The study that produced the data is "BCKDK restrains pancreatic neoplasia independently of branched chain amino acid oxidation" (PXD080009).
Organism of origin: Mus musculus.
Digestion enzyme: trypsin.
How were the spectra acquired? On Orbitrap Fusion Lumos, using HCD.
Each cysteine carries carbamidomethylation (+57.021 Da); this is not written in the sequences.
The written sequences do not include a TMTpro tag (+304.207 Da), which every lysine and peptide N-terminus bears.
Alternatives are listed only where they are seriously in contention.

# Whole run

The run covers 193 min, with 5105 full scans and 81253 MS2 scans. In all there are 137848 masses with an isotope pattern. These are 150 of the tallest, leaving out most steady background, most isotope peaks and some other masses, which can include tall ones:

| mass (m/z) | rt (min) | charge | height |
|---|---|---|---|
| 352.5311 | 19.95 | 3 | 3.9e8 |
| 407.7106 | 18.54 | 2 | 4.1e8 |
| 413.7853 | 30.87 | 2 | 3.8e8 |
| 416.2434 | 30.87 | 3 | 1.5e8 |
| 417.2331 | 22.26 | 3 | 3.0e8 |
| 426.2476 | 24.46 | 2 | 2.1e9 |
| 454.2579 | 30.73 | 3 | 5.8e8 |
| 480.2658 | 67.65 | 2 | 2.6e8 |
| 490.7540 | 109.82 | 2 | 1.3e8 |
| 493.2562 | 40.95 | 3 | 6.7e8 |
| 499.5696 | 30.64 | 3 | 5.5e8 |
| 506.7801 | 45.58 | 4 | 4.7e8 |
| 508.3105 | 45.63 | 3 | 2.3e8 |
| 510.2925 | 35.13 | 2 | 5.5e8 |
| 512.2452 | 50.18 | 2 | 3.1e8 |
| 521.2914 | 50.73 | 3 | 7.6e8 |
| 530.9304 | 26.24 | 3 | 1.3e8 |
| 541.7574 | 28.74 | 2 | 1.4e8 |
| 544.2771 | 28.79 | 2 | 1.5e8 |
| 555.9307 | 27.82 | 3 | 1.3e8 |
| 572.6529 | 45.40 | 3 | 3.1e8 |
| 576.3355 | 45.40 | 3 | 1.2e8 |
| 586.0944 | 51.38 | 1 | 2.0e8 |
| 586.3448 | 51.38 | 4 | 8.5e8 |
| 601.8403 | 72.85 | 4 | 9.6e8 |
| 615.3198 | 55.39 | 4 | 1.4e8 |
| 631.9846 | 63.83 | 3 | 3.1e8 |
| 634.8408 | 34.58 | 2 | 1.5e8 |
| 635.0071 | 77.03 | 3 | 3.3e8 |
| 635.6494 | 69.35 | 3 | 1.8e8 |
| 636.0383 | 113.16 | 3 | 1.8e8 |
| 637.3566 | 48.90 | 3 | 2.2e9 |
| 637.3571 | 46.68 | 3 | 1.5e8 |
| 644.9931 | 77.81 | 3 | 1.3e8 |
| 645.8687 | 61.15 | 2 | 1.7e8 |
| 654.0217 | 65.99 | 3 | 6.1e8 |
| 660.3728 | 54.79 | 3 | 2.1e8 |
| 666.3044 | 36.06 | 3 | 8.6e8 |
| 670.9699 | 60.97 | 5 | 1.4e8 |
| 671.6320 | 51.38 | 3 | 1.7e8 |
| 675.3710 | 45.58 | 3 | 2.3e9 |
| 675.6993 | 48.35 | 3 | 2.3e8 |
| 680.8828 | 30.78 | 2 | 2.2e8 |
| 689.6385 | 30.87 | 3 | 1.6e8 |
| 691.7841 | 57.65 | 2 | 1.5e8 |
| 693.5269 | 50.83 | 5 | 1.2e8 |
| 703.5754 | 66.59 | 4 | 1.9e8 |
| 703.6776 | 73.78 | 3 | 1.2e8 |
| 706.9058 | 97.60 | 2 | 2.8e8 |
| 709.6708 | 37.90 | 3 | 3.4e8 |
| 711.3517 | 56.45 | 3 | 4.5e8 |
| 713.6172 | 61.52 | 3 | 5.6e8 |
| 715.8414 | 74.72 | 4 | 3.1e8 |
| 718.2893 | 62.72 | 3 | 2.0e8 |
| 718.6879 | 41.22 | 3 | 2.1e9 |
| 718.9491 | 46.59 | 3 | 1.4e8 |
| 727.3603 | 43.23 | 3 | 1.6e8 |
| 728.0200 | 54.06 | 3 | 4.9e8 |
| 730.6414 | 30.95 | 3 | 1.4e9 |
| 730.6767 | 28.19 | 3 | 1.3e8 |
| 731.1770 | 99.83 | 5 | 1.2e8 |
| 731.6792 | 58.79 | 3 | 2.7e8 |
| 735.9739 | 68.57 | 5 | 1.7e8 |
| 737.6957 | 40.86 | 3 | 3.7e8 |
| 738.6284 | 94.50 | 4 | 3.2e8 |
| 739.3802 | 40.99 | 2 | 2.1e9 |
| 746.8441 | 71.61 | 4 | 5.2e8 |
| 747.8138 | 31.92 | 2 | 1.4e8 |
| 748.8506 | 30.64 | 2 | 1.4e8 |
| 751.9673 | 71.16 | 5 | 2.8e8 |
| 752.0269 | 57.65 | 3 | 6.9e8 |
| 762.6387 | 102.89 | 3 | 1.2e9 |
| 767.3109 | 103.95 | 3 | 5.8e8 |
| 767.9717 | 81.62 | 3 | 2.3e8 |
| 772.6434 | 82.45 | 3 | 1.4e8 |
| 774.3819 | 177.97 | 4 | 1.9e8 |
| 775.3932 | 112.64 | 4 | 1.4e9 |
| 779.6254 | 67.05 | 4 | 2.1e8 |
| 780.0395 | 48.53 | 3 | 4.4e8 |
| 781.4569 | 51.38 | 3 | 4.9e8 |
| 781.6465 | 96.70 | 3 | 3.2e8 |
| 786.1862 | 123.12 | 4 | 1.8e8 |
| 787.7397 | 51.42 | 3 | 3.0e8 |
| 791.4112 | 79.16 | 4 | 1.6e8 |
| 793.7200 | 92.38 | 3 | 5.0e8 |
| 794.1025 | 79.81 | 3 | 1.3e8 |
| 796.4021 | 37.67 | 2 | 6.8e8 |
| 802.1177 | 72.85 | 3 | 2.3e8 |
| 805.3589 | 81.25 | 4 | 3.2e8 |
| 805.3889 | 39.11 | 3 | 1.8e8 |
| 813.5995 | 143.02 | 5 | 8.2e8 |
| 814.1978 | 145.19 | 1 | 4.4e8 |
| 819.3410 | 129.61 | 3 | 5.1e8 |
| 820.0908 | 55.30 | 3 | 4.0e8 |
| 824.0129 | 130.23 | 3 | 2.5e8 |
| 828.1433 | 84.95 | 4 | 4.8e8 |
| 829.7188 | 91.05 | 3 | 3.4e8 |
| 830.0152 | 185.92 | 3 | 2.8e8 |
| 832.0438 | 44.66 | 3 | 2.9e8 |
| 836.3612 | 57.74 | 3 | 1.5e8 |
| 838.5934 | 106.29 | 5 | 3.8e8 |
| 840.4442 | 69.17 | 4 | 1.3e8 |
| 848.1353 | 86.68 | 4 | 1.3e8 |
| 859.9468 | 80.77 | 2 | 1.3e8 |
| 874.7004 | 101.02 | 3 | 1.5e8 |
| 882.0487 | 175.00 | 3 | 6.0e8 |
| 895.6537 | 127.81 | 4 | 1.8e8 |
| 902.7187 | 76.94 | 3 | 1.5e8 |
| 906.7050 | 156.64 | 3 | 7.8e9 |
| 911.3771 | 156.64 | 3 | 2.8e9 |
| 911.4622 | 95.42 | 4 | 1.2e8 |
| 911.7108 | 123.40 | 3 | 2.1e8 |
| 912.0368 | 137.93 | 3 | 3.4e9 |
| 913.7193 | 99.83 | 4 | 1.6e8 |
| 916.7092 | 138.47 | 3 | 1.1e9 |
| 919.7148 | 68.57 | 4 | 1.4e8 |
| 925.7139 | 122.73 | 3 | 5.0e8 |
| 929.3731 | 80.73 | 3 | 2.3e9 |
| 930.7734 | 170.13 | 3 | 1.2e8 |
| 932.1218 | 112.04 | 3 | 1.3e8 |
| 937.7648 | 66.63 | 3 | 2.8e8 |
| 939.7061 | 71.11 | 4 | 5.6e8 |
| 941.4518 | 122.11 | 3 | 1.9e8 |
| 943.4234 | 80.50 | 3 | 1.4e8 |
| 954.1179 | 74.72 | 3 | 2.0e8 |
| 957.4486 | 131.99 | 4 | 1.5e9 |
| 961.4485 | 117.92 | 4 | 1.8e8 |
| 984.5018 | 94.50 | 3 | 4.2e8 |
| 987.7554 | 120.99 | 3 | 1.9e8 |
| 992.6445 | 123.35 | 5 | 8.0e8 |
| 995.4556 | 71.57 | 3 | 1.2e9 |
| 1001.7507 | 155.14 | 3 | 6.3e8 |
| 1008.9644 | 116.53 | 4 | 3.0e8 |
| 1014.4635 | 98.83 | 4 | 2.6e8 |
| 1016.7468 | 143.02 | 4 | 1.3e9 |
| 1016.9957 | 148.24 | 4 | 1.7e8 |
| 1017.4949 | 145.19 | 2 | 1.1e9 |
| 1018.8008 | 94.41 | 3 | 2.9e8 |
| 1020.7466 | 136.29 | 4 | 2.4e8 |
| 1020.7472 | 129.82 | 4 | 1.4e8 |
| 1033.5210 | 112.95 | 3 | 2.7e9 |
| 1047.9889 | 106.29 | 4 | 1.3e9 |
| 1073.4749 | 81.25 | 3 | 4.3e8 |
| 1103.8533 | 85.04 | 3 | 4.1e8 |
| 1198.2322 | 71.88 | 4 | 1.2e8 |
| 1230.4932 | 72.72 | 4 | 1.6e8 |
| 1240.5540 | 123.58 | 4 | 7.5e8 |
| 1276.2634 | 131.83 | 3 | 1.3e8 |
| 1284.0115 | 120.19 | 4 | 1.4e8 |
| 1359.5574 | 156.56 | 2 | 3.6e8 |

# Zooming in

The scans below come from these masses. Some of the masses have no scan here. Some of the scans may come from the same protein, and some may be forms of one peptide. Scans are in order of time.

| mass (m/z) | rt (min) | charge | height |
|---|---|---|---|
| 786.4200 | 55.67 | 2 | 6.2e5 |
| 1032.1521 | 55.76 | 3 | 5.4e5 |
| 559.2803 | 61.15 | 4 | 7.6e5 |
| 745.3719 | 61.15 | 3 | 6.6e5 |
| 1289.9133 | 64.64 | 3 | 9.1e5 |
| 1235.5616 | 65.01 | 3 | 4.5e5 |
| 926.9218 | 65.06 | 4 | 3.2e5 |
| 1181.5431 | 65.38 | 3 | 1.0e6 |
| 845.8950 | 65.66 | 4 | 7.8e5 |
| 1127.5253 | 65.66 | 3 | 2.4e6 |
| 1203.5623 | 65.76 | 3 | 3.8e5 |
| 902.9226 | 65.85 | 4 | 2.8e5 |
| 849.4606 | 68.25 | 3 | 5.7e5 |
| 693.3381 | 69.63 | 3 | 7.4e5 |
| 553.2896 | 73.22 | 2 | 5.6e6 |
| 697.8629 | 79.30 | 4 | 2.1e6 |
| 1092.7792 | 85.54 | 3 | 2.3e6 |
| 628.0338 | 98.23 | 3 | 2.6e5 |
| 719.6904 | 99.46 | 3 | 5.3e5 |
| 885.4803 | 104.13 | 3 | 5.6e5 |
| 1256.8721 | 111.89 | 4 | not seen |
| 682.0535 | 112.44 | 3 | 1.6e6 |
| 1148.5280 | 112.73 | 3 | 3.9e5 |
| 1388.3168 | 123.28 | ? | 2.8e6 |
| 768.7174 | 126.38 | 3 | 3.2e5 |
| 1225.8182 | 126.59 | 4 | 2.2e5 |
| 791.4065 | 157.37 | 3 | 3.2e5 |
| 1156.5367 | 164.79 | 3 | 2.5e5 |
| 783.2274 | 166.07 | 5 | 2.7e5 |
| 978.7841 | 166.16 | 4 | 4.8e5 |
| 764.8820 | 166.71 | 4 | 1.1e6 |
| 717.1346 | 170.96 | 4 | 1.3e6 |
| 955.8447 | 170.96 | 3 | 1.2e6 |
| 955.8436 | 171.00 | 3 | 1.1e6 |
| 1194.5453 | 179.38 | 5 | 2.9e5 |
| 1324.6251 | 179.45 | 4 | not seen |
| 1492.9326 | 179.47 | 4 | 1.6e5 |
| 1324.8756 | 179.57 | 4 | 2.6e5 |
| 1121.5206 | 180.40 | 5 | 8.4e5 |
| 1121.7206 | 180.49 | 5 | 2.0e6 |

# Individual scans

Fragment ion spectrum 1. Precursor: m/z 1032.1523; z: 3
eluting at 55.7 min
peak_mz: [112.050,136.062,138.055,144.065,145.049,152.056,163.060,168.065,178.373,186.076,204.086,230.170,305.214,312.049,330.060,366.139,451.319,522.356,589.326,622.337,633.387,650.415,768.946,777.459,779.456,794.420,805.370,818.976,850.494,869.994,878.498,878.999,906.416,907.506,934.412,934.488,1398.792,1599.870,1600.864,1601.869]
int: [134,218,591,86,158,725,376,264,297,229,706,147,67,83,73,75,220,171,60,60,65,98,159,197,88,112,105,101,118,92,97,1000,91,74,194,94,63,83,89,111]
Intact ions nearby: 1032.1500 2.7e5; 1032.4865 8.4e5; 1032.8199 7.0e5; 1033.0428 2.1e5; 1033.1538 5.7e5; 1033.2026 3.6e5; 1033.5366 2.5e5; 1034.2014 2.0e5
Assignment: N[+1540.5285]ATLAEQAK (confidence 90%)
Annotated peaks:
m/z 878.999: Y1++
m/z 204.086: oxonium HexNAc
m/z 138.055: oxonium HexNAc fragment
m/z 168.065: oxonium HexNAc-2H2O
m/z 186.076: oxonium HexNAc-H2O
m/z 451.319: y1
m/z 777.459: Y0++
m/z 522.356: y2
m/z 850.494: y5
m/z 650.415: y3
m/z 779.456: y4
m/z 144.065: oxonium HexNAc fragment
m/z 366.139: oxonium HexHexNAc
m/z 305.214: intact tag
m/z 633.387: y3-NH3

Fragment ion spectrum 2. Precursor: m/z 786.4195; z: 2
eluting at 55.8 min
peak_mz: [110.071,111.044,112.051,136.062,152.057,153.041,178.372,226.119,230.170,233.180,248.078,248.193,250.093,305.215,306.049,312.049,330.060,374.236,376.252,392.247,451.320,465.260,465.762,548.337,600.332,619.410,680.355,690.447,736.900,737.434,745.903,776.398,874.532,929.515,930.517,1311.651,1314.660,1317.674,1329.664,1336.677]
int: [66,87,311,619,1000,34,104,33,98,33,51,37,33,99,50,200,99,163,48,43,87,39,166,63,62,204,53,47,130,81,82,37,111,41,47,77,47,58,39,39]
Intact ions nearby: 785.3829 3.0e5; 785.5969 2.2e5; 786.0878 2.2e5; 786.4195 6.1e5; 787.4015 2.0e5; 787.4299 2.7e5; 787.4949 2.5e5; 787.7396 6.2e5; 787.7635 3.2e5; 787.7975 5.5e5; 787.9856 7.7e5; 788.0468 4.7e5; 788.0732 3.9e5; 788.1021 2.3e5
Assignment: PS[+79.9663]EPASAPK (confidence 55%)
Annotated peaks:
m/z 619.410: y3
m/z 874.532: y6
m/z 305.215: intact tag
m/z 451.320: y1
m/z 737.434: precursor-H3PO4++
m/z 600.332: b3-H3PO4

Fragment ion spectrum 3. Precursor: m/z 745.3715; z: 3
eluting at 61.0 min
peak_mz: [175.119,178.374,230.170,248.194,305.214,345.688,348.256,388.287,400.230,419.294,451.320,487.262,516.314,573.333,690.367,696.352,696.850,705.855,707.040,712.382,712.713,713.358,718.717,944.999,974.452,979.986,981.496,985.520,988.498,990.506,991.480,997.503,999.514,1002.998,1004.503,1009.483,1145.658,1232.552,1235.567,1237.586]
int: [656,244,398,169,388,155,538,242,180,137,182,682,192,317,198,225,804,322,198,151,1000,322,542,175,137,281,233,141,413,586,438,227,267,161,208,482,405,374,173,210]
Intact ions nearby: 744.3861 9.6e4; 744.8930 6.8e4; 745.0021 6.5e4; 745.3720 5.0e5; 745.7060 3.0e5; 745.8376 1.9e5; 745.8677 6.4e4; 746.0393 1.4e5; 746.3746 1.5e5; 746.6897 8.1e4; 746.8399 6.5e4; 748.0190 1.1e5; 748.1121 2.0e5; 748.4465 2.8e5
Assignment: RCS[+79.9663]WDKPESPQR (confidence 99%)
Annotated peaks:
m/z 712.713: precursor-H3PO4+++
m/z 487.262: y4
m/z 175.119: y1
m/z 991.480: b5-H3PO4
m/z 1145.658: y7
m/z 305.214: intact tag
m/z 713.358: y6
m/z 573.333: y7++
m/z 690.367: b3-H3PO4
m/z 400.230: y3
m/z 345.688: b3-H3PO4++

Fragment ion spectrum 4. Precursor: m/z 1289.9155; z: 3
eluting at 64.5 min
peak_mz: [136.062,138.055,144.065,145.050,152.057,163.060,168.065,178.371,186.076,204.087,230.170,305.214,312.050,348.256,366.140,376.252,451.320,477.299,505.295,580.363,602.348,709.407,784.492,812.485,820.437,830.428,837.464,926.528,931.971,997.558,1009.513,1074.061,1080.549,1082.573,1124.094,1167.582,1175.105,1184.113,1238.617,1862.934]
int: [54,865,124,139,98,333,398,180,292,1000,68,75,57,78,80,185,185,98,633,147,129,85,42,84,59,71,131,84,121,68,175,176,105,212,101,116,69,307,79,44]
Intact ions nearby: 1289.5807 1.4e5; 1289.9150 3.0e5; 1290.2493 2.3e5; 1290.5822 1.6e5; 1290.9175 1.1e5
Assignment: AEPPLN[+1702.5813]ASAGDQEEK isolated at M+1 (confidence 90%)
Annotated peaks:
m/z 204.087: oxonium HexNAc
m/z 138.055: oxonium HexNAc fragment
m/z 505.295: b2
m/z 168.065: oxonium HexNAc-2H2O
m/z 1184.113: Y1++
m/z 186.076: oxonium HexNAc-H2O
m/z 1082.573: Y0++
m/z 376.252: b1
m/z 451.320: y1
m/z 1009.513: y6
m/z 580.363: y2
m/z 837.464: y4
m/z 602.348: b3
m/z 144.065: oxonium HexNAc fragment
m/z 1167.582: y8
m/z 1080.549: y7
m/z 477.299: a2
m/z 709.407: y3
m/z 812.485: b5
m/z 926.528: b6
m/z 366.140: oxonium HexHexNAc
m/z 1238.617: y9
m/z 348.256: a1
m/z 305.214: intact tag
m/z 830.428: y13++
m/z 997.558: b7
m/z 820.437: y4-NH3
m/z 784.492: a5

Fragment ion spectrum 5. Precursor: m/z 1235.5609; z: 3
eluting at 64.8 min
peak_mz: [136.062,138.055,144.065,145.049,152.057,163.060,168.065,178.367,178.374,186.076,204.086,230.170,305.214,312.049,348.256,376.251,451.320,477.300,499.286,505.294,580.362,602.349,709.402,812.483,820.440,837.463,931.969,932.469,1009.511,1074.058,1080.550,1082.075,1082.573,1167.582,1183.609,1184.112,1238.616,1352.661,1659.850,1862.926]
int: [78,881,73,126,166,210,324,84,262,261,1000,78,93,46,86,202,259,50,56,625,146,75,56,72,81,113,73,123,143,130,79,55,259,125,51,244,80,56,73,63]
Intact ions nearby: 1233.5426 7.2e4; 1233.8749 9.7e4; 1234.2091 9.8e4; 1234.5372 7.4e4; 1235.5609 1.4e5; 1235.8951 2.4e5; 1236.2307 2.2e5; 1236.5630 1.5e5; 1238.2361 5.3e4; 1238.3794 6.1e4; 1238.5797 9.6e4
Assignment: AEPPLN[+1540.5285]ASAGDQEEK (confidence 90%)
Annotated peaks:
m/z 204.086: oxonium HexNAc
m/z 138.055: oxonium HexNAc fragment
m/z 505.294: b2
m/z 168.065: oxonium HexNAc-2H2O
m/z 186.076: oxonium HexNAc-H2O
m/z 1082.573: Y0++
m/z 451.320: y1
m/z 1184.112: Y1++
m/z 376.251: b1
m/z 580.362: y2
m/z 1009.511: y6
m/z 1167.582: y8
m/z 837.463: y4
m/z 305.214: intact tag
m/z 348.256: a1
m/z 820.440: y4-NH3
m/z 1238.616: y9
m/z 1080.550: y7
m/z 602.349: b3
m/z 144.065: oxonium HexNAc fragment
m/z 1659.850: y13
m/z 812.483: b5
m/z 709.402: y3
m/z 1352.661: y10
m/z 477.300: a2

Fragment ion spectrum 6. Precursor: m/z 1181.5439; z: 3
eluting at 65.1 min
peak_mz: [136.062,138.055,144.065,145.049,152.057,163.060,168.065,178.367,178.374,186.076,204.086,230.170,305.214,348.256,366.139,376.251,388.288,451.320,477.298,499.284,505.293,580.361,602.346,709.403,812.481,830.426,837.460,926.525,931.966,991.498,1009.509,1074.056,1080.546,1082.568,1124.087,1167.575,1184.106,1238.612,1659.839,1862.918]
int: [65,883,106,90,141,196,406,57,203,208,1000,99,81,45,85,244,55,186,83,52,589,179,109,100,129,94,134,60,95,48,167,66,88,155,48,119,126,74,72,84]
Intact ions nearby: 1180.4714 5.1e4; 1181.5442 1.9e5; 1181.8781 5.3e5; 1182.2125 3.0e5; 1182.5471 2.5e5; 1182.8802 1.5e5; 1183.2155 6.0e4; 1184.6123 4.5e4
Assignment: AEPPLN[+1378.4757]ASAGDQEEK (confidence 90%)
Annotated peaks:
m/z 204.086: oxonium HexNAc
m/z 138.055: oxonium HexNAc fragment
m/z 505.293: b2
m/z 168.065: oxonium HexNAc-2H2O
m/z 376.251: b1
m/z 186.076: oxonium HexNAc-H2O
m/z 451.320: y1
m/z 580.361: y2
m/z 1009.509: y6
m/z 1082.568: Y0++
m/z 837.460: y4
m/z 812.481: b5
m/z 1184.106: Y1++
m/z 1167.575: y8
m/z 602.346: b3
m/z 144.065: oxonium HexNAc fragment
m/z 709.403: y3
m/z 830.426: y13++
m/z 1080.546: y7
m/z 366.139: oxonium HexHexNAc
m/z 477.298: a2
m/z 305.214: intact tag
m/z 1238.612: y9
m/z 1659.839: y13
m/z 926.525: b6
m/z 991.498: y6-H2O
m/z 348.256: a1

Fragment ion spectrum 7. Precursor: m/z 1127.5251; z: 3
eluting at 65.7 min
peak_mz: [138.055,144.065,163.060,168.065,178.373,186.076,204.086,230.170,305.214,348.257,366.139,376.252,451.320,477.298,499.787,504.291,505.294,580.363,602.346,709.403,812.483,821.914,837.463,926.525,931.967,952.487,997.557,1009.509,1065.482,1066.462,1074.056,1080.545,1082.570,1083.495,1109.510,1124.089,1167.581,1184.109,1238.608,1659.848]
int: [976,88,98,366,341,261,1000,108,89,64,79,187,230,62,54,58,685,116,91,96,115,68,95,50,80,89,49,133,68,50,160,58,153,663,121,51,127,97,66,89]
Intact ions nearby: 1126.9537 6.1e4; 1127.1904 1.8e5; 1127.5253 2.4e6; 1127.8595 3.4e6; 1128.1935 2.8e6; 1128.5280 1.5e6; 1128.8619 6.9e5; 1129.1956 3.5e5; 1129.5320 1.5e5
Assignment: AEPPLN[+1216.4229]ASAGDQEEK (confidence 90%)
Annotated peaks:
m/z 204.086: oxonium HexNAc
m/z 138.055: oxonium HexNAc fragment
m/z 505.294: b2
m/z 168.065: oxonium HexNAc-2H2O
m/z 186.076: oxonium HexNAc-H2O
m/z 451.320: y1
m/z 376.252: b1
m/z 1082.570: Y0++
m/z 1009.509: y6
m/z 1167.581: y8
m/z 580.363: y2
m/z 812.483: b5
m/z 1184.109: Y1++
m/z 709.403: y3
m/z 837.463: y4
m/z 602.346: b3
m/z 305.214: intact tag
m/z 952.487: y5
m/z 1659.848: y13
m/z 144.065: oxonium HexNAc fragment
m/z 366.139: oxonium HexHexNAc
m/z 821.914: y13-NH3++
m/z 1238.608: y9
m/z 348.257: a1
m/z 477.298: a2
m/z 1080.545: y7
m/z 926.525: b6
m/z 997.557: b7

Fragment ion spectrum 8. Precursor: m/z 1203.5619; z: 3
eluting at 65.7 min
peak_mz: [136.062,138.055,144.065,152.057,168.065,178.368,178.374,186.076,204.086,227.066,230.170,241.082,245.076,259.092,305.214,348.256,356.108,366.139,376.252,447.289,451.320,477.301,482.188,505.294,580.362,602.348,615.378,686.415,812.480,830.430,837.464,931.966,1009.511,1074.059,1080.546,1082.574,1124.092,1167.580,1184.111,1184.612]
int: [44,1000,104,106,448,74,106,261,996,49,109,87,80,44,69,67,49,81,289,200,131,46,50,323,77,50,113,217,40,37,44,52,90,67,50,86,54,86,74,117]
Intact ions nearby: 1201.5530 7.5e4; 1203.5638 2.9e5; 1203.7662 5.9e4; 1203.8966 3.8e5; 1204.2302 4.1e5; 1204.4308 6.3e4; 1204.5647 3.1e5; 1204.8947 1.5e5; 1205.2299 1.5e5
Assignment: AEPPLNASAGDQEEK with an N-glycan of about 1445 Da, composition not settled (confidence 90%)
Annotated peaks:
m/z 138.055: oxonium HexNAc fragment
m/z 204.086: oxonium HexNAc
m/z 168.065: oxonium HexNAc-2H2O
m/z 505.294: b2
m/z 376.252: b1
m/z 186.076: oxonium HexNAc-H2O
m/z 451.320: y1
m/z 1184.612: Y1++ isotope
m/z 144.065: oxonium HexNAc fragment
m/z 1009.511: y6
m/z 241.082: int. EE-H2O
m/z 1167.580: y8
m/z 1082.574: Y0++
m/z 366.139: oxonium HexHexNAc
m/z 580.362: y2
m/z 1184.111: Y1++
m/z 305.214: intact tag
m/z 348.256: a1
m/z 602.348: b3
m/z 1080.546: y7
m/z 477.301: a2
m/z 837.464: y4
m/z 259.092: int. EE
m/z 812.480: b5
m/z 830.430: y13++

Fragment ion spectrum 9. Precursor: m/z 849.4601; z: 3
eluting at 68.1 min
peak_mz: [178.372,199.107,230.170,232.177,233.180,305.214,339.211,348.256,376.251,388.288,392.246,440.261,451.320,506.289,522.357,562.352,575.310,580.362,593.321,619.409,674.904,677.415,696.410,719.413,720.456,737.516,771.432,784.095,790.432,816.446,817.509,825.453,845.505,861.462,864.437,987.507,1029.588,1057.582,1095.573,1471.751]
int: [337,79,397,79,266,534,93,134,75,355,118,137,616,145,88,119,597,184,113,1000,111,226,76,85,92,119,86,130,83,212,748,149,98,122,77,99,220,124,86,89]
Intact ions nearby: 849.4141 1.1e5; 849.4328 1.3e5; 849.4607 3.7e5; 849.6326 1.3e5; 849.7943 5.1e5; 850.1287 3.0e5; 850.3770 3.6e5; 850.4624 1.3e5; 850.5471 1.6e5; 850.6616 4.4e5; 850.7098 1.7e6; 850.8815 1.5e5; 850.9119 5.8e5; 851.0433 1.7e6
Assignment: SNS[+79.9663]PVSEKPDPTPAK (confidence 85%); or SNSPVS[+79.9663]EKPDPTPAK (confidence 15%)
Localization is not certain.
Annotated peaks for the leading candidate:
m/z 619.409: y3
m/z 817.509: y5
m/z 451.320: y1
m/z 575.310: b3-H3PO4
m/z 305.214: intact tag
m/z 1029.588: y7
m/z 816.446: b10-H3PO4++
m/z 506.289: b2
m/z 562.352: int. EK
m/z 392.246: b1
m/z 987.507: b7-H3PO4
m/z 845.505: int. PVSEK
m/z 720.456: y4
m/z 522.357: y2
m/z 771.432: b5-H3PO4
m/z 199.107: int. PT

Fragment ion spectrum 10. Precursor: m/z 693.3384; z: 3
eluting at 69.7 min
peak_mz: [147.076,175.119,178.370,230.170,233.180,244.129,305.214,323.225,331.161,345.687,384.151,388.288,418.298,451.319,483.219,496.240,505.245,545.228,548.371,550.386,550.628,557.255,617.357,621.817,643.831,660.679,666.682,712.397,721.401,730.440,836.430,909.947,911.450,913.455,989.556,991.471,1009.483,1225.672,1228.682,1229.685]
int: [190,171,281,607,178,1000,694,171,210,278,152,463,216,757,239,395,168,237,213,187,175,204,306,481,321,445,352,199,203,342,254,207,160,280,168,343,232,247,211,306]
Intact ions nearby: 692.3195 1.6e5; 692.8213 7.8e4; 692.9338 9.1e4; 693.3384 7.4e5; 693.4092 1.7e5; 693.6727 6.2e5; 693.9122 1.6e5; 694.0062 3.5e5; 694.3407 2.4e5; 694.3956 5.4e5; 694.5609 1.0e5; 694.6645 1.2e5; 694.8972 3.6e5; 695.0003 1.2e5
Relative to scan 3, this peptide measures about 156.10 Da lighter. Shifted by that mass: that scan's y3 to 244.129 (y2 here), y4 to 331.161 (y3 here), y6 to 557.255 (y5 here), y7 to 989.556 (y6 here).
Assignment: RCS[+79.9663]WDKPESPQ (confidence 99%)
Annotated peaks:
m/z 244.129: y2
m/z 305.214: intact tag
m/z 660.679: precursor-H3PO4+++
m/z 496.240: b5-H3PO4++
m/z 991.471: b5-H3PO4
m/z 345.687: b3-H3PO4++
m/z 545.228: b5++
m/z 331.161: y3
m/z 557.255: y5
m/z 712.397: b6-H3PO4++
m/z 147.076: y1
m/z 989.556: y6

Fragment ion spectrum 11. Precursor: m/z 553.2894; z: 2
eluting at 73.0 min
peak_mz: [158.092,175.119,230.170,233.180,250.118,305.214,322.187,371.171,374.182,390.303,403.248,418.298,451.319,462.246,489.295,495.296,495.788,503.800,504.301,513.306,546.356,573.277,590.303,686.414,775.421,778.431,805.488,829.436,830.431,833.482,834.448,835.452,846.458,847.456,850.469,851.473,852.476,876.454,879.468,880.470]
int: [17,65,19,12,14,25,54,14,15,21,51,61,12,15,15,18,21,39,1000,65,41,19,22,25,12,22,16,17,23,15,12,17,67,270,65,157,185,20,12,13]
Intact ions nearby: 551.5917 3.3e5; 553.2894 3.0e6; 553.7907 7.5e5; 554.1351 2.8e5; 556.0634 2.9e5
Assignment: AGLAS[+79.9663]FR (confidence 90%)
Annotated peaks:
m/z 504.301: precursor-H3PO4++
m/z 175.119: y1
m/z 322.187: y2
m/z 546.356: b3
m/z 686.414: b5-H3PO4
m/z 305.214: intact tag
m/z 158.092: y1-NH3
m/z 833.482: b6-H3PO4
m/z 462.246: y4-H3PO4

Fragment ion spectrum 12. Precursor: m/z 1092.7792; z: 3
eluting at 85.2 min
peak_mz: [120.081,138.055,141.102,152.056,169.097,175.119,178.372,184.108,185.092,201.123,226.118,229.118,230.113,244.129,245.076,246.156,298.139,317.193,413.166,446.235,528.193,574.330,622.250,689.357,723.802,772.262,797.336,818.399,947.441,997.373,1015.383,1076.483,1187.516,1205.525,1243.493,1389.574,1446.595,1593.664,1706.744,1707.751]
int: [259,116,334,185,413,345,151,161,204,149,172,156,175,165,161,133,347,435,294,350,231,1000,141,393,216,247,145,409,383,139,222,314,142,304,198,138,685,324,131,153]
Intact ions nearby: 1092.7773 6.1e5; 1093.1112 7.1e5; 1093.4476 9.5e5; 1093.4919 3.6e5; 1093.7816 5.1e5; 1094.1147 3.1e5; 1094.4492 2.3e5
Assignment: unassigned

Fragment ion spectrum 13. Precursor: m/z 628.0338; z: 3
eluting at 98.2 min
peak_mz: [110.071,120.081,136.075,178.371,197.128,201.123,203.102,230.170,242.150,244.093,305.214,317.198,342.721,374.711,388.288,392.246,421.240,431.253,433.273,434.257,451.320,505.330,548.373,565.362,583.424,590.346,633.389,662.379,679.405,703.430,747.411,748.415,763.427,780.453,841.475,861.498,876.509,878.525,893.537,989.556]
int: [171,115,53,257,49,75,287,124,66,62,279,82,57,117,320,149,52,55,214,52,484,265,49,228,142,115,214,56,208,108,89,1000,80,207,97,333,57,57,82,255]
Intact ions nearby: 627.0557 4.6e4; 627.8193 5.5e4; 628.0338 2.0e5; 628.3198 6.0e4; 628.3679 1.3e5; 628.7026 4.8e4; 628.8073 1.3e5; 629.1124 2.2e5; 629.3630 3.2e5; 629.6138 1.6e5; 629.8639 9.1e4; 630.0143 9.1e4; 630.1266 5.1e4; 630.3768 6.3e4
Assignment: SLQDLQLTNNK (confidence 99%)
Annotated peaks:
m/z 748.415: b4
m/z 451.320: y1
m/z 861.498: b5
m/z 305.214: intact tag
m/z 505.330: b2
m/z 989.556: b6
m/z 565.362: y2
m/z 633.389: b3
m/z 679.405: y3
m/z 780.453: y4
m/z 392.246: b1
m/z 893.537: y5
m/z 763.427: y4-NH3
m/z 242.150: int. LQ
m/z 244.093: int. QD
m/z 876.509: y5-NH3
m/z 662.379: y3-NH3

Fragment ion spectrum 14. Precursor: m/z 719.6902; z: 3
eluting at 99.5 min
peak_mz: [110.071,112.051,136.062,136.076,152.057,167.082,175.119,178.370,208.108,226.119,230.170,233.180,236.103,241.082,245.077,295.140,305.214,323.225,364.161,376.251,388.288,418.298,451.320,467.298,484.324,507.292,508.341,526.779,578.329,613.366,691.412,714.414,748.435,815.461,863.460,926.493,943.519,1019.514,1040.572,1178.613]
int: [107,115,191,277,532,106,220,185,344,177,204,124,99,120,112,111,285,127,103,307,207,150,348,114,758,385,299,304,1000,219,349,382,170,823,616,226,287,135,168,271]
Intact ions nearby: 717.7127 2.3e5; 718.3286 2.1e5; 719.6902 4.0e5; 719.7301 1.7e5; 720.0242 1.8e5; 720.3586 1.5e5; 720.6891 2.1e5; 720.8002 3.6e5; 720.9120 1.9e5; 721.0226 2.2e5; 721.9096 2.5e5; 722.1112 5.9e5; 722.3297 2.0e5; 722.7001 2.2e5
Assignment: AMALGDSS[+79.9663]PQTTEPVLR (confidence 80%); or AMALGDS[+79.9663]SPQTTEPVLR (confidence 15%)
Localization is not certain.
Annotated peaks for the leading candidate:
m/z 578.329: b3
m/z 815.461: y7
m/z 484.324: y4
m/z 863.460: b6
m/z 507.292: b2
m/z 714.414: y6
m/z 691.412: b4
m/z 376.251: b1
m/z 943.519: y8
m/z 305.214: intact tag
m/z 926.493: y8-NH3
m/z 175.119: y1
m/z 613.366: y5
m/z 226.119: int. PQ
m/z 748.435: b5
m/z 1040.572: y9
m/z 1019.514: b8-H3PO4
m/z 467.298: y4-NH3

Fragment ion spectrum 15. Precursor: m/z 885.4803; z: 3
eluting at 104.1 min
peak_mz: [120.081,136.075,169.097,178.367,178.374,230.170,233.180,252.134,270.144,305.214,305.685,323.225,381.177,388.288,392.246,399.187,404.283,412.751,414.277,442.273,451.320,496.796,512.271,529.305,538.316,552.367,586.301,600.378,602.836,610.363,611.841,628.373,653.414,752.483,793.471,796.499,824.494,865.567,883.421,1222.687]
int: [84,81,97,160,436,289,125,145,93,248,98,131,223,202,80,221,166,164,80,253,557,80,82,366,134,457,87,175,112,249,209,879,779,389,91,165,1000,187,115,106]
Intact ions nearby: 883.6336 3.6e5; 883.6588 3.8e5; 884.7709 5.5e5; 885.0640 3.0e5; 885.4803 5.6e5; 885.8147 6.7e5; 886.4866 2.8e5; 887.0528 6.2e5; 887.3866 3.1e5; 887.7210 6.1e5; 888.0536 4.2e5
Assignment: HSVPVPAT[+79.9663]ELGSTELVTTK (confidence 60%); or HSVPVPATELGS[+79.9663]TELVTTK (confidence 25%); or HSVPVPATELGST[+79.9663]ELVTTK (confidence 10%)
Localization is not certain.
Annotated peaks for the leading candidate:
m/z 824.494: b5
m/z 628.373: b3
m/z 653.414: y3
m/z 451.320: y1
m/z 552.367: y2
m/z 752.483: y4
m/z 529.305: b2
m/z 442.273: b1
m/z 610.363: b3-H2O
m/z 305.214: intact tag
m/z 611.841: y9-NH3++
m/z 865.567: y5
m/z 600.378: a3
m/z 796.499: a5
m/z 412.751: b5++
m/z 538.316: b8-H3PO4++
m/z 602.836: b9-H3PO4++
m/z 1222.687: y9-NH3
m/z 305.685: b3-H2O++
m/z 169.097: int. PA
m/z 496.796: b7++
m/z 414.277: a1

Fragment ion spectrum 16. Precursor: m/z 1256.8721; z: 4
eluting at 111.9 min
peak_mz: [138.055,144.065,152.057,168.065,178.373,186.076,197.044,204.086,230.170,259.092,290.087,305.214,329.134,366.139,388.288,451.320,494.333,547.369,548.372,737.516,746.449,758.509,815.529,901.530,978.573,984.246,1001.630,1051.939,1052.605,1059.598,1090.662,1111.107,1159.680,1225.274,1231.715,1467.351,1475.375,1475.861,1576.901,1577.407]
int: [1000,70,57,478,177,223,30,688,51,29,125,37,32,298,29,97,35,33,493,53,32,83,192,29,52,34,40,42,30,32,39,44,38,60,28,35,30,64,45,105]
Assignment: KLHINYNN[+2074.7094]LTESVGPLPK (confidence 90%)
Annotated peaks:
m/z 138.055: oxonium HexNAc fragment
m/z 204.086: oxonium HexNAc
m/z 548.372: y2
m/z 168.065: oxonium HexNAc-2H2O
m/z 366.139: oxonium HexHexNAc
m/z 186.076: oxonium HexNAc-H2O
m/z 815.529: y5
m/z 290.087: oxonium NeuGc-H2O
m/z 1577.407: Y1++ isotope
m/z 451.320: y1
m/z 758.509: y4
m/z 144.065: oxonium HexNAc fragment
m/z 737.516: b1
m/z 1576.901: Y1++
m/z 1001.630: y7
m/z 305.214: intact tag
m/z 494.333: b3++
m/z 1059.598: b13-NH3++
m/z 746.449: b7++
m/z 1475.375: Y0++
m/z 901.530: b10-H2O++
m/z 1231.715: y9

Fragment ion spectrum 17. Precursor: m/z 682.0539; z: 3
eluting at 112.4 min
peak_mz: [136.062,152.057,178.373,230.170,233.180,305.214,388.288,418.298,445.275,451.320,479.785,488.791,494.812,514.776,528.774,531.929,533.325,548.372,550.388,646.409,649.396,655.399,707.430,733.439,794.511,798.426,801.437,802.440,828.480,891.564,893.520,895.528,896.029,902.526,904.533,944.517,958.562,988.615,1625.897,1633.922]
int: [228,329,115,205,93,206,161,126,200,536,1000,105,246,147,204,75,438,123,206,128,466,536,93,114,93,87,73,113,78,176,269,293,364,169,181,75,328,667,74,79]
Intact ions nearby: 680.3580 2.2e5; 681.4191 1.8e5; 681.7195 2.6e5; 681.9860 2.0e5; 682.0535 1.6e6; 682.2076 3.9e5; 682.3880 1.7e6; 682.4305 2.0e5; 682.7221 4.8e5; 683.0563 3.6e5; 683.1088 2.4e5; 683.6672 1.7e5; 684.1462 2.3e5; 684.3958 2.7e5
Assignment: LDISRS[+79.9663]PPLMVK (confidence 99%)
Annotated peaks:
m/z 479.785: b6-H3PO4++
m/z 988.615: y6
m/z 451.320: y1
m/z 649.396: precursor-H3PO4+++
m/z 533.325: b2
m/z 958.562: b6-H3PO4
m/z 494.812: y6++
m/z 550.388: y2
m/z 305.214: intact tag
m/z 528.774: b6++
m/z 445.275: b5++
m/z 891.564: y5
m/z 646.409: b3
m/z 418.298: b1
m/z 733.439: b4
m/z 794.511: y4
m/z 707.430: y10-H3PO4++

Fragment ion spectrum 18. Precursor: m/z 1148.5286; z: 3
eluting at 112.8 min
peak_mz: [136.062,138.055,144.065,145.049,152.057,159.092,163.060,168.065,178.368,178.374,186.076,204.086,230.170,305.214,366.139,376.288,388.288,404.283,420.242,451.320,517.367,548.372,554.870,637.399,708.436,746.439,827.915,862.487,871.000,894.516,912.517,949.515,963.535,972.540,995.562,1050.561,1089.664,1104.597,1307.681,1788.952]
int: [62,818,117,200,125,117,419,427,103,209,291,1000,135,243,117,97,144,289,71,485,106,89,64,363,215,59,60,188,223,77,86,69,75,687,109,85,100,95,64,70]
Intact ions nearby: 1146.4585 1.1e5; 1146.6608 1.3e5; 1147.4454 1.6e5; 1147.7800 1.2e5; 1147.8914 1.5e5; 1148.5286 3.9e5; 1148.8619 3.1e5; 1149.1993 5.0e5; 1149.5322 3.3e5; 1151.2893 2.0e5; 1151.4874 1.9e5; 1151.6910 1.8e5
Assignment: VIN[+1702.5813]DTWAWK (confidence 90%)
Annotated peaks:
m/z 204.086: oxonium HexNAc
m/z 138.055: oxonium HexNAc fragment
m/z 972.540: Y1++
m/z 451.320: y1
m/z 168.065: oxonium HexNAc-2H2O
m/z 637.399: y2
m/z 186.076: oxonium HexNAc-H2O
m/z 404.283: b1
m/z 305.214: intact tag
m/z 871.000: Y0++
m/z 708.436: y3
m/z 144.065: oxonium HexNAc fragment
m/z 366.139: oxonium HexHexNAc
m/z 159.092: W immonium
m/z 995.562: y5
m/z 517.367: b2
m/z 376.288: a1
m/z 1104.597: b7
m/z 894.516: y4
m/z 746.439: b4

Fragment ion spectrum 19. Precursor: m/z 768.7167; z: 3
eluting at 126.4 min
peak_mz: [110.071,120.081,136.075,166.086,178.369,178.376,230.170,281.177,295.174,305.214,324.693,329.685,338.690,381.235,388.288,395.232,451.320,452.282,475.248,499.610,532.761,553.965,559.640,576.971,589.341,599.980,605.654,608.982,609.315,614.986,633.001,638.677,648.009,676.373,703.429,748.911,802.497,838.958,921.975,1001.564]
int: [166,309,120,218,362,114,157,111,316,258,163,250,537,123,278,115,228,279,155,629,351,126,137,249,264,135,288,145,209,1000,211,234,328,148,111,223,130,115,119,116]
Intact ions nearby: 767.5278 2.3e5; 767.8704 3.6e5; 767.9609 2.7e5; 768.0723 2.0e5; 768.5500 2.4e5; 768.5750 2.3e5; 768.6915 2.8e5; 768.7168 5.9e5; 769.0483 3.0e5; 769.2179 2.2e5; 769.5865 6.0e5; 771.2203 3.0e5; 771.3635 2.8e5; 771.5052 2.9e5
Assignment: no confident match

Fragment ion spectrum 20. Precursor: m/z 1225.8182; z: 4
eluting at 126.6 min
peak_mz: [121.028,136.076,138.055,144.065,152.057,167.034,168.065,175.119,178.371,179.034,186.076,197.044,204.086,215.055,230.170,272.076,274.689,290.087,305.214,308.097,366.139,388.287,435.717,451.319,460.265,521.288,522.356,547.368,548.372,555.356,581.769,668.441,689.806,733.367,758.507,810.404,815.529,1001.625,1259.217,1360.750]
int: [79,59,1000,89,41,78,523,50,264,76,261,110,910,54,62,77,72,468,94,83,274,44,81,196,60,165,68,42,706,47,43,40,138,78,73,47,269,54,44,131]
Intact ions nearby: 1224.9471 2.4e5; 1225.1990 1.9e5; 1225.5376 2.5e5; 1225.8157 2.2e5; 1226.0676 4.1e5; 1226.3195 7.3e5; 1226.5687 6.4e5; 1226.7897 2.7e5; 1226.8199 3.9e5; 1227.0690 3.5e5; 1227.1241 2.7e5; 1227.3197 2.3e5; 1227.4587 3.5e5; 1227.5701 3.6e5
Assignment: LHINYNNLTESVGPLPK carrying about 2383 Da of N-glycan of unsettled composition (confidence 90%)
Annotated peaks:
m/z 138.055: oxonium HexNAc fragment
m/z 204.086: oxonium HexNAc
m/z 548.372: y2
m/z 168.065: oxonium HexNAc-2H2O
m/z 290.087: oxonium NeuGc-H2O
m/z 366.139: oxonium HexHexNAc
m/z 815.529: y5
m/z 186.076: oxonium HexNAc-H2O
m/z 451.319: y1
m/z 521.288: b6-H2O++
m/z 1360.750: Y1++
m/z 305.214: intact tag
m/z 144.065: oxonium HexNAc fragment
m/z 308.097: oxonium NeuGc
m/z 758.507: y4
m/z 274.689: y2++
m/z 136.076: Y immonium
m/z 1001.625: y7
m/z 555.356: b2
m/z 1259.217: Y0++
m/z 668.441: b3

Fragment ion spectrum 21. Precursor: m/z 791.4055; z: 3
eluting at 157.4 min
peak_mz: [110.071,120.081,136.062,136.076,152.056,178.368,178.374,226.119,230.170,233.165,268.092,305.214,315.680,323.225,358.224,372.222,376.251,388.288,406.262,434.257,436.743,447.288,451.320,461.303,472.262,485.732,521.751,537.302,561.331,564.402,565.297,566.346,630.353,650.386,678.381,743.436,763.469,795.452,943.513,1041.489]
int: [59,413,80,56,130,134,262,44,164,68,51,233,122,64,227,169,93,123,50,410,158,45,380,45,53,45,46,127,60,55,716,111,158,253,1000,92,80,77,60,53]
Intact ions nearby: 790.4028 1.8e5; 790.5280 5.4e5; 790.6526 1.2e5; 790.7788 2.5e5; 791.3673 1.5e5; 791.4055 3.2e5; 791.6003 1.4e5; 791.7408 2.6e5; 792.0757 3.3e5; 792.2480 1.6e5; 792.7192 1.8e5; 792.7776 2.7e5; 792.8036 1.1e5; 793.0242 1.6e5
Assignment: AANS[+79.9663]LEAFIFETQDK (confidence 99%)
Annotated peaks:
m/z 120.081: F immonium
m/z 451.320: y1
m/z 305.214: intact tag
m/z 630.353: b4-H3PO4
m/z 566.346: y2
m/z 376.251: b1
m/z 743.436: b5-H3PO4
m/z 795.452: y4
m/z 943.513: b7-H3PO4
m/z 561.331: b3
m/z 1041.489: b7
m/z 447.288: b2

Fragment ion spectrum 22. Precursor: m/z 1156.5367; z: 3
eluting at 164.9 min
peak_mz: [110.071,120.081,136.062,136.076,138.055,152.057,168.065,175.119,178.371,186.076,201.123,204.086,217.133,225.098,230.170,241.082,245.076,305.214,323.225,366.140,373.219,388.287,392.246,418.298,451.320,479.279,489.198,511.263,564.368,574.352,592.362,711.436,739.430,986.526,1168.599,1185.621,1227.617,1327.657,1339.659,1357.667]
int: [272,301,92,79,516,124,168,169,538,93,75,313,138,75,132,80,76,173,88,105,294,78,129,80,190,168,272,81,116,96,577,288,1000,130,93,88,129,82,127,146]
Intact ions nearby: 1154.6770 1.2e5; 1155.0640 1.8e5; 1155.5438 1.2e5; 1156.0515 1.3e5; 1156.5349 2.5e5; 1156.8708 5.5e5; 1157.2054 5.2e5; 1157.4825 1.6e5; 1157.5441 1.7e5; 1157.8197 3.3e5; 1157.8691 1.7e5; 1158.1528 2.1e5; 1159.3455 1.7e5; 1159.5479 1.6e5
Assignment: SSLFPFEDAFLDDSHGDQALSSGLSS[+79.9663]PTR (confidence 55%); or SSLFPFEDAFLDDSHGDQALSS[+79.9663]GLSSPTR (confidence 10%); or SSLFPFEDAFLDDSHGDQALS[+79.9663]SGLSSPTR (confidence 10%); or SSLFPFEDAFLDDSHGDQALSSGLS[+79.9663]SPTR (confidence 10%)
Localization is not certain.
Annotated peaks for the leading candidate:
m/z 739.430: b4
m/z 592.362: b3
m/z 120.081: F immonium
m/z 373.219: y3
m/z 711.436: a4
m/z 110.071: H immonium
m/z 489.198: int. PFED
m/z 305.214: intact tag
m/z 175.119: y1
m/z 479.279: b2
m/z 1357.667: y14-H3PO4
m/z 986.526: y10-H3PO4
m/z 1227.617: b8
m/z 392.246: b1
m/z 564.368: a3
m/z 574.352: b3-H2O
m/z 1185.621: y12-H3PO4
m/z 245.076: int. ED
m/z 225.098: int. SH
m/z 201.123: int. SL

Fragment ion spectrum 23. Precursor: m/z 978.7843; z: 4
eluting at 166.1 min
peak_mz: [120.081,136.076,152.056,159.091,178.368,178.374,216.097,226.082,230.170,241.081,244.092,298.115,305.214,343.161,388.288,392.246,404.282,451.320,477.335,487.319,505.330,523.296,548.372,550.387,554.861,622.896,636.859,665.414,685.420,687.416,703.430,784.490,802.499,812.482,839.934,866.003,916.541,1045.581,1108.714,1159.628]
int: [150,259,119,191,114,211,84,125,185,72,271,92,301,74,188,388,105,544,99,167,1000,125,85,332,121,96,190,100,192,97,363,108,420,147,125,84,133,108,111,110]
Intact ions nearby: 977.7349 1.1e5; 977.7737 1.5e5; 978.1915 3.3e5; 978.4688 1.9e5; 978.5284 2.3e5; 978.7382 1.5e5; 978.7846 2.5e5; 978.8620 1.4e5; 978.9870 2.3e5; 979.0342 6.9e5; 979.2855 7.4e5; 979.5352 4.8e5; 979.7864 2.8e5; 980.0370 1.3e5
Assignment: SIPTVNENLENYYLEVNELEKFDVK (confidence 99%)
Annotated peaks:
m/z 505.330: b2
m/z 451.320: y1
m/z 802.499: b5
m/z 392.246: b1
m/z 703.430: b4
m/z 550.387: y2
m/z 305.214: intact tag
m/z 244.092: int. NE
m/z 136.076: Y immonium
m/z 685.420: b4-H2O
m/z 487.319: b2-H2O
m/z 120.081: F immonium
m/z 812.482: y4
m/z 916.541: b6
m/z 226.082: int. NE-H2O
m/z 1159.628: b8
m/z 784.490: b5-H2O
m/z 1045.581: b7
m/z 665.414: y3
m/z 477.335: a2
m/z 687.416: y6++
m/z 622.896: y5++
m/z 216.097: int. NE-CO
m/z 343.161: int. VNE

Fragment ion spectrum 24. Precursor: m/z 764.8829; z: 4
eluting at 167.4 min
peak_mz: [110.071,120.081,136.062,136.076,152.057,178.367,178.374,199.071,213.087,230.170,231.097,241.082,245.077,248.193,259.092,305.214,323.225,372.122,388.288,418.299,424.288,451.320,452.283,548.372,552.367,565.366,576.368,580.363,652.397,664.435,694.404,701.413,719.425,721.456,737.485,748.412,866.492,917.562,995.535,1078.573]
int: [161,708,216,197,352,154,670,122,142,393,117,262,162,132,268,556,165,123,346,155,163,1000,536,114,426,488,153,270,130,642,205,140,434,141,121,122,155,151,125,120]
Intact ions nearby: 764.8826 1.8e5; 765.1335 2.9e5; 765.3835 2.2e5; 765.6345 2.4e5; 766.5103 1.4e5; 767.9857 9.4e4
Assignment: VESVFETLVEDS[+79.9663]PEEESTLTK (confidence 40%); or VESVFET[+79.9663]LVEDSPEEESTLTK (confidence 20%); or VESVFETLVEDSPEEES[+79.9663]TLTK (confidence 20%); or VESVFETLVEDSPEEEST[+79.9663]LTK (confidence 5%)
Localization is not certain.
Annotated peaks for the leading candidate:
m/z 451.320: y1
m/z 120.081: F immonium
m/z 305.214: intact tag
m/z 719.425: b4
m/z 552.367: y2
m/z 866.492: b5
m/z 701.413: b4-H2O
m/z 995.535: b6
m/z 1078.573: b7-H2O

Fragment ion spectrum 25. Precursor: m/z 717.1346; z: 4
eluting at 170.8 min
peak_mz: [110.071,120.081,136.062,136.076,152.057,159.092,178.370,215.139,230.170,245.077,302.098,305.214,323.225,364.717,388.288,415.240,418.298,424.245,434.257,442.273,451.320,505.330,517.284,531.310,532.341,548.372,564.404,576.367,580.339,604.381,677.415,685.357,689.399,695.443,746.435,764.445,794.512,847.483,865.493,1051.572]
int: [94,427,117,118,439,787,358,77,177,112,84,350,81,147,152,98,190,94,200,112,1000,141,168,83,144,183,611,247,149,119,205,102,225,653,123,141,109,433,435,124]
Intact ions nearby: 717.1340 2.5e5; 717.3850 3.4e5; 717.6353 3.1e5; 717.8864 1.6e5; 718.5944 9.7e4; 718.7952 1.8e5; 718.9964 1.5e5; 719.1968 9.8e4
Assignment: LSATSTWLEDEGFGATTVMLK (confidence 99%)
Annotated peaks:
m/z 451.320: y1
m/z 159.092: W immonium
m/z 695.443: y3
m/z 564.404: y2
m/z 865.493: b6
m/z 847.483: b6-H2O
m/z 120.081: F immonium
m/z 305.214: intact tag
m/z 576.367: b3
m/z 677.415: b4
m/z 418.298: b1
m/z 548.372: a3
m/z 764.445: b5
m/z 505.330: b2
m/z 1051.572: b7
m/z 746.435: b5-H2O
m/z 245.077: int. ED
m/z 794.512: y4
m/z 302.098: int. DEG

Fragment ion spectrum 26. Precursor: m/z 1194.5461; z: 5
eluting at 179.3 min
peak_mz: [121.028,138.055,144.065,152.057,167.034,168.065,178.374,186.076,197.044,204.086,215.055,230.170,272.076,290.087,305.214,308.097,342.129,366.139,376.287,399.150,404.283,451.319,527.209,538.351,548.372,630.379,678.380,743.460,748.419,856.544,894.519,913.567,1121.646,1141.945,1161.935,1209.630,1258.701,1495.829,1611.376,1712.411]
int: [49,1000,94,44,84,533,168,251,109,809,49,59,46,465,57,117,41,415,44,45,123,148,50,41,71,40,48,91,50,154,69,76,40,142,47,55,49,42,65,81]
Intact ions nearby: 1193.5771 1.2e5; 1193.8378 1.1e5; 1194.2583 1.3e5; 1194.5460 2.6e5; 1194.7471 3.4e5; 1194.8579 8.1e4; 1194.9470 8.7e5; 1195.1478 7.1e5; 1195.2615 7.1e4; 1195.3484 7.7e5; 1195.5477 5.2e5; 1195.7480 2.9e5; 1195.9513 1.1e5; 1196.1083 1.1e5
Assignment: AFEN[+2746.9320]VTDLQWLILDHNLLENSK isolated at M+1 (confidence 90%)
Annotated peaks:
m/z 138.055: oxonium HexNAc fragment
m/z 204.086: oxonium HexNAc
m/z 168.065: oxonium HexNAc-2H2O
m/z 290.087: oxonium NeuGc-H2O
m/z 366.139: oxonium HexHexNAc
m/z 186.076: oxonium HexNAc-H2O
m/z 451.319: y1
m/z 1141.945: Y1+++
m/z 308.097: oxonium NeuGc
m/z 144.065: oxonium HexNAc fragment
m/z 1712.411: Y1++
m/z 894.519: y5
m/z 305.214: intact tag
m/z 1209.630: Y2+++
m/z 1258.701: y8
m/z 538.351: y2
m/z 1121.646: y7

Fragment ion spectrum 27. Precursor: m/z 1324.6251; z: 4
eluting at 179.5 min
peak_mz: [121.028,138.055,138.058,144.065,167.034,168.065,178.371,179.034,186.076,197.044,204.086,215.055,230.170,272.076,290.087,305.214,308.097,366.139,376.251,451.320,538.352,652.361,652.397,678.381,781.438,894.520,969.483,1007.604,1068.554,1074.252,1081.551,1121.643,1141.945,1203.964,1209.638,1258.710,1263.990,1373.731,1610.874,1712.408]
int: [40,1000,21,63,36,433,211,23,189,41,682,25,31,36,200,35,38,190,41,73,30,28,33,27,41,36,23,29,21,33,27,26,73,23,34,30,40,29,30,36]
Assignment: AFEN[+2074.7094]VTDLQWLILDHNLLENSK (confidence 90%)
Annotated peaks:
m/z 138.055: oxonium HexNAc fragment
m/z 204.086: oxonium HexNAc
m/z 168.065: oxonium HexNAc-2H2O
m/z 290.087: oxonium NeuGc-H2O
m/z 366.139: oxonium HexHexNAc
m/z 186.076: oxonium HexNAc-H2O
m/z 1141.945: Y1+++
m/z 451.320: y1
m/z 144.065: oxonium HexNAc fragment
m/z 781.438: y4
m/z 376.251: b1
m/z 308.097: oxonium NeuGc
m/z 894.520: y5
m/z 1712.408: Y1++
m/z 305.214: intact tag
m/z 1209.638: Y2+++
m/z 652.397: y3
m/z 1074.252: Y0+++
m/z 538.352: y2
m/z 1610.874: Y0++
m/z 1258.710: y8
m/z 1373.731: y9
m/z 1007.604: y6
m/z 652.361: b3
m/z 1081.551: b7
m/z 1121.643: y7

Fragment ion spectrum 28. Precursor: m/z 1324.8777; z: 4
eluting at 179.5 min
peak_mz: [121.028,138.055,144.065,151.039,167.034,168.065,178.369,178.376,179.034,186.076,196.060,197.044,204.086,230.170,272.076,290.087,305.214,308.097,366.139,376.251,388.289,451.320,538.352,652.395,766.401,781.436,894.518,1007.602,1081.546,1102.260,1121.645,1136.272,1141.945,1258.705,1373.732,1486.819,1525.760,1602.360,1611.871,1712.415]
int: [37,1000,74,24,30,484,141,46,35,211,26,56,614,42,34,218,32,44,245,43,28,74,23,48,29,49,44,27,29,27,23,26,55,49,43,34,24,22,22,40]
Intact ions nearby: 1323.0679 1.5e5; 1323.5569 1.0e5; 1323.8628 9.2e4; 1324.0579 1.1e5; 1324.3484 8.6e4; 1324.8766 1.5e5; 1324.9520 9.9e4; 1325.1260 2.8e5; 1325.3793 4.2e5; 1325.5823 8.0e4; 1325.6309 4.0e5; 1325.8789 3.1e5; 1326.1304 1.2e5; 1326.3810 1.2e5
Assignment: no reliable match

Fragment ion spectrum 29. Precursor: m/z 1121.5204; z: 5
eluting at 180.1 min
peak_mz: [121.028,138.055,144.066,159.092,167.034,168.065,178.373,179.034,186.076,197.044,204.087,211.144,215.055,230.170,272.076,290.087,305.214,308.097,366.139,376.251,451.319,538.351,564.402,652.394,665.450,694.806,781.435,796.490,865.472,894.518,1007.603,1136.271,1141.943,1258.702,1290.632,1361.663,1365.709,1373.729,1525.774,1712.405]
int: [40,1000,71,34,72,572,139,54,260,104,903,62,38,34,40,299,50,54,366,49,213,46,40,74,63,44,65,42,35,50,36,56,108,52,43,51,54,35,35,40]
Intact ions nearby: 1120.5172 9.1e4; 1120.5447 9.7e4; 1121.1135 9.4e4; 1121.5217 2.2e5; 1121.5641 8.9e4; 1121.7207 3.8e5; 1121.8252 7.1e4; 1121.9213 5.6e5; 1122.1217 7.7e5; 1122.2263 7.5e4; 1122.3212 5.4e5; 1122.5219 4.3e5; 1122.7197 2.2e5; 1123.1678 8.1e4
Assignment: unassigned

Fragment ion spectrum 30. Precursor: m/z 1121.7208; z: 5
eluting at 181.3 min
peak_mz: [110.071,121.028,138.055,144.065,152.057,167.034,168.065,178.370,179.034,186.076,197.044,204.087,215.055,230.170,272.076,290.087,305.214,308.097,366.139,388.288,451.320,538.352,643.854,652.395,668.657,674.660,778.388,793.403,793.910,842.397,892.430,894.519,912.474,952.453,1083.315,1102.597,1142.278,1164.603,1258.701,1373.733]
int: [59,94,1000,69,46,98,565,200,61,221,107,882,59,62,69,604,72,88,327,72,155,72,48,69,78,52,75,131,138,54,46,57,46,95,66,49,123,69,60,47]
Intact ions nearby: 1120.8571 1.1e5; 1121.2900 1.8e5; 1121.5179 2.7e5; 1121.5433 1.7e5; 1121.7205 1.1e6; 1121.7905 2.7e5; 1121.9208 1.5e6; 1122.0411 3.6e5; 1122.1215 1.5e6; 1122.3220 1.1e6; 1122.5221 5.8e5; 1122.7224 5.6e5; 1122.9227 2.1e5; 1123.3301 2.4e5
Assignment: no confident match

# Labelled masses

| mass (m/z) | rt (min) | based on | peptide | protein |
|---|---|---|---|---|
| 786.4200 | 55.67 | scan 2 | PS[+79.9663]EPASAPK (uncertain) | Zmynd8, if the peptide is right |
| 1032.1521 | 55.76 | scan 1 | N[+1540.5285]ATLAEQAK | Hyou1 |
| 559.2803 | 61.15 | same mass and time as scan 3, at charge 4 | RCS[+79.9663]WDKPESPQR | Arhgap24 |
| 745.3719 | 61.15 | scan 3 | RCS[+79.9663]WDKPESPQR | Arhgap24 |
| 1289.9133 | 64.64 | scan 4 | AEPPLN[+1702.5813]ASAGDQEEK isolated at M+1 | Hyou1 |
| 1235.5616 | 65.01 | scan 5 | AEPPLN[+1540.5285]ASAGDQEEK | Hyou1 |
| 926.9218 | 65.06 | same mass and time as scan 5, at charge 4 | AEPPLN[+1540.5285]ASAGDQEEK | Hyou1 |
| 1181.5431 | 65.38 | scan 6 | AEPPLN[+1378.4757]ASAGDQEEK | Hyou1 |
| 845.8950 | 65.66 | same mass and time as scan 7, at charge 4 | AEPPLN[+1216.4229]ASAGDQEEK | Hyou1 |
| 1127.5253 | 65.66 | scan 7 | AEPPLN[+1216.4229]ASAGDQEEK | Hyou1 |
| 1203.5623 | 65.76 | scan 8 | AEPPLNASAGDQEEK with an N-glycan of about 1445 Da, composition not settled | Hyou1 |
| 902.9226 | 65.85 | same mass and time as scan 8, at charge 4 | AEPPLNASAGDQEEK, glycosylated (about 1445 Da of glycan, composition uncertain) | Hyou1 |
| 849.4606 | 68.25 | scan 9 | SNS[+79.9663]PVSEKPDPTPAK (site uncertain) | Zmynd8 |
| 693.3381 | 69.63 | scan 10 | RCS[+79.9663]WDKPESPQ | Arhgap24 |
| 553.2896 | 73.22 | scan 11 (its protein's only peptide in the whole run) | AGLAS[+79.9663]FR | Obscn (rests on one peptide) |
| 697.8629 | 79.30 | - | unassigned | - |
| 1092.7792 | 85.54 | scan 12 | unassigned | - |
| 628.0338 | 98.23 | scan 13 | SLQDLQLTNNK | Lum |
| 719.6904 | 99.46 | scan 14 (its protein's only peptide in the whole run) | AMALGDSS[+79.9663]PQTTEPVLR (site uncertain) | Zbp1 (rests on one peptide) |
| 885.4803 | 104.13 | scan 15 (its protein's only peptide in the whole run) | HSVPVPAT[+79.9663]ELGSTELVTTK (site uncertain) | Tnfrsf13c (rests on one peptide) |
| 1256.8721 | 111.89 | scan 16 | KLHINYNN[+2074.7094]LTESVGPLPK | Lum |
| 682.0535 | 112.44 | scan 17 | LDISRS[+79.9663]PPLMVK | Arhgap24 |
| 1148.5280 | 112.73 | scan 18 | VIN[+1702.5813]DTWAWK | Hyou1 |
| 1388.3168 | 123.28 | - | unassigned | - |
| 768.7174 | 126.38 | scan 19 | unassigned | - |
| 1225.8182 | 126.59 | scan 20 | LHINYNNLTESVGPLPK carrying about 2383 Da of N-glycan of unsettled composition | Lum |
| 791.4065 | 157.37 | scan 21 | AANS[+79.9663]LEAFIFETQDK | Hyou1 |
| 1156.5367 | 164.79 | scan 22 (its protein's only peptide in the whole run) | SSLFPFEDAFLDDSHGDQALSSGLSS[+79.9663]PTR (site uncertain) | Cpeb3 (rests on one peptide) |
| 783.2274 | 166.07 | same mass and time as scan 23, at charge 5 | SIPTVNENLENYYLEVNELEKFDVK | Lum |
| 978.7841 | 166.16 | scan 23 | SIPTVNENLENYYLEVNELEKFDVK | Lum |
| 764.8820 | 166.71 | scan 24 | VESVFETLVEDS[+79.9663]PEEESTLTK (site uncertain) | Hyou1 |
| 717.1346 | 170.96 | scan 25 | LSATSTWLEDEGFGATTVMLK | Hyou1 |
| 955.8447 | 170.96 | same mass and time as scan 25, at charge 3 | LSATSTWLEDEGFGATTVMLK | Hyou1 |
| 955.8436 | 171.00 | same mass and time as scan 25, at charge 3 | LSATSTWLEDEGFGATTVMLK | Hyou1 |
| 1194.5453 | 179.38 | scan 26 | AFEN[+2746.9320]VTDLQWLILDHNLLENSK isolated at M+1 | Lum |
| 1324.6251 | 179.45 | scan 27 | AFEN[+2074.7094]VTDLQWLILDHNLLENSK | Lum |
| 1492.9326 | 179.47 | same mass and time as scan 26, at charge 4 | AFEN[+2746.9320]VTDLQWLILDHNLLENSK isolated at M+1 | Lum |
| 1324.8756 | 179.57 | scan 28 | unassigned | - |
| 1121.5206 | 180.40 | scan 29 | unassigned | - |
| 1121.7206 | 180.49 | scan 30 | unassigned | - |

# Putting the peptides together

- Scans 1, 4, 5, 6, 7, 8, 18, 21, 24 and 25: 6 peptides of Hypoxia up-regulated protein 1 (Hyou1, Q9JKR6). These scans cover residues 556-576, 739-753, 775-795, 860-877 and 926-940 of its 999 residues.
- Scans 3, 10 and 17: 3 peptides of Rho GTPase-activating protein 24 (Arhgap24, Q8C4V1). These scans cover residues 372-383 and 409-420 of its 747 residues.
- Scans 13, 16, 20, 23, 26 and 27: 5 peptides of Lumican (Lum, P51885). These scans cover residues 85-106, 120-148 and 268-292 of its 338 residues.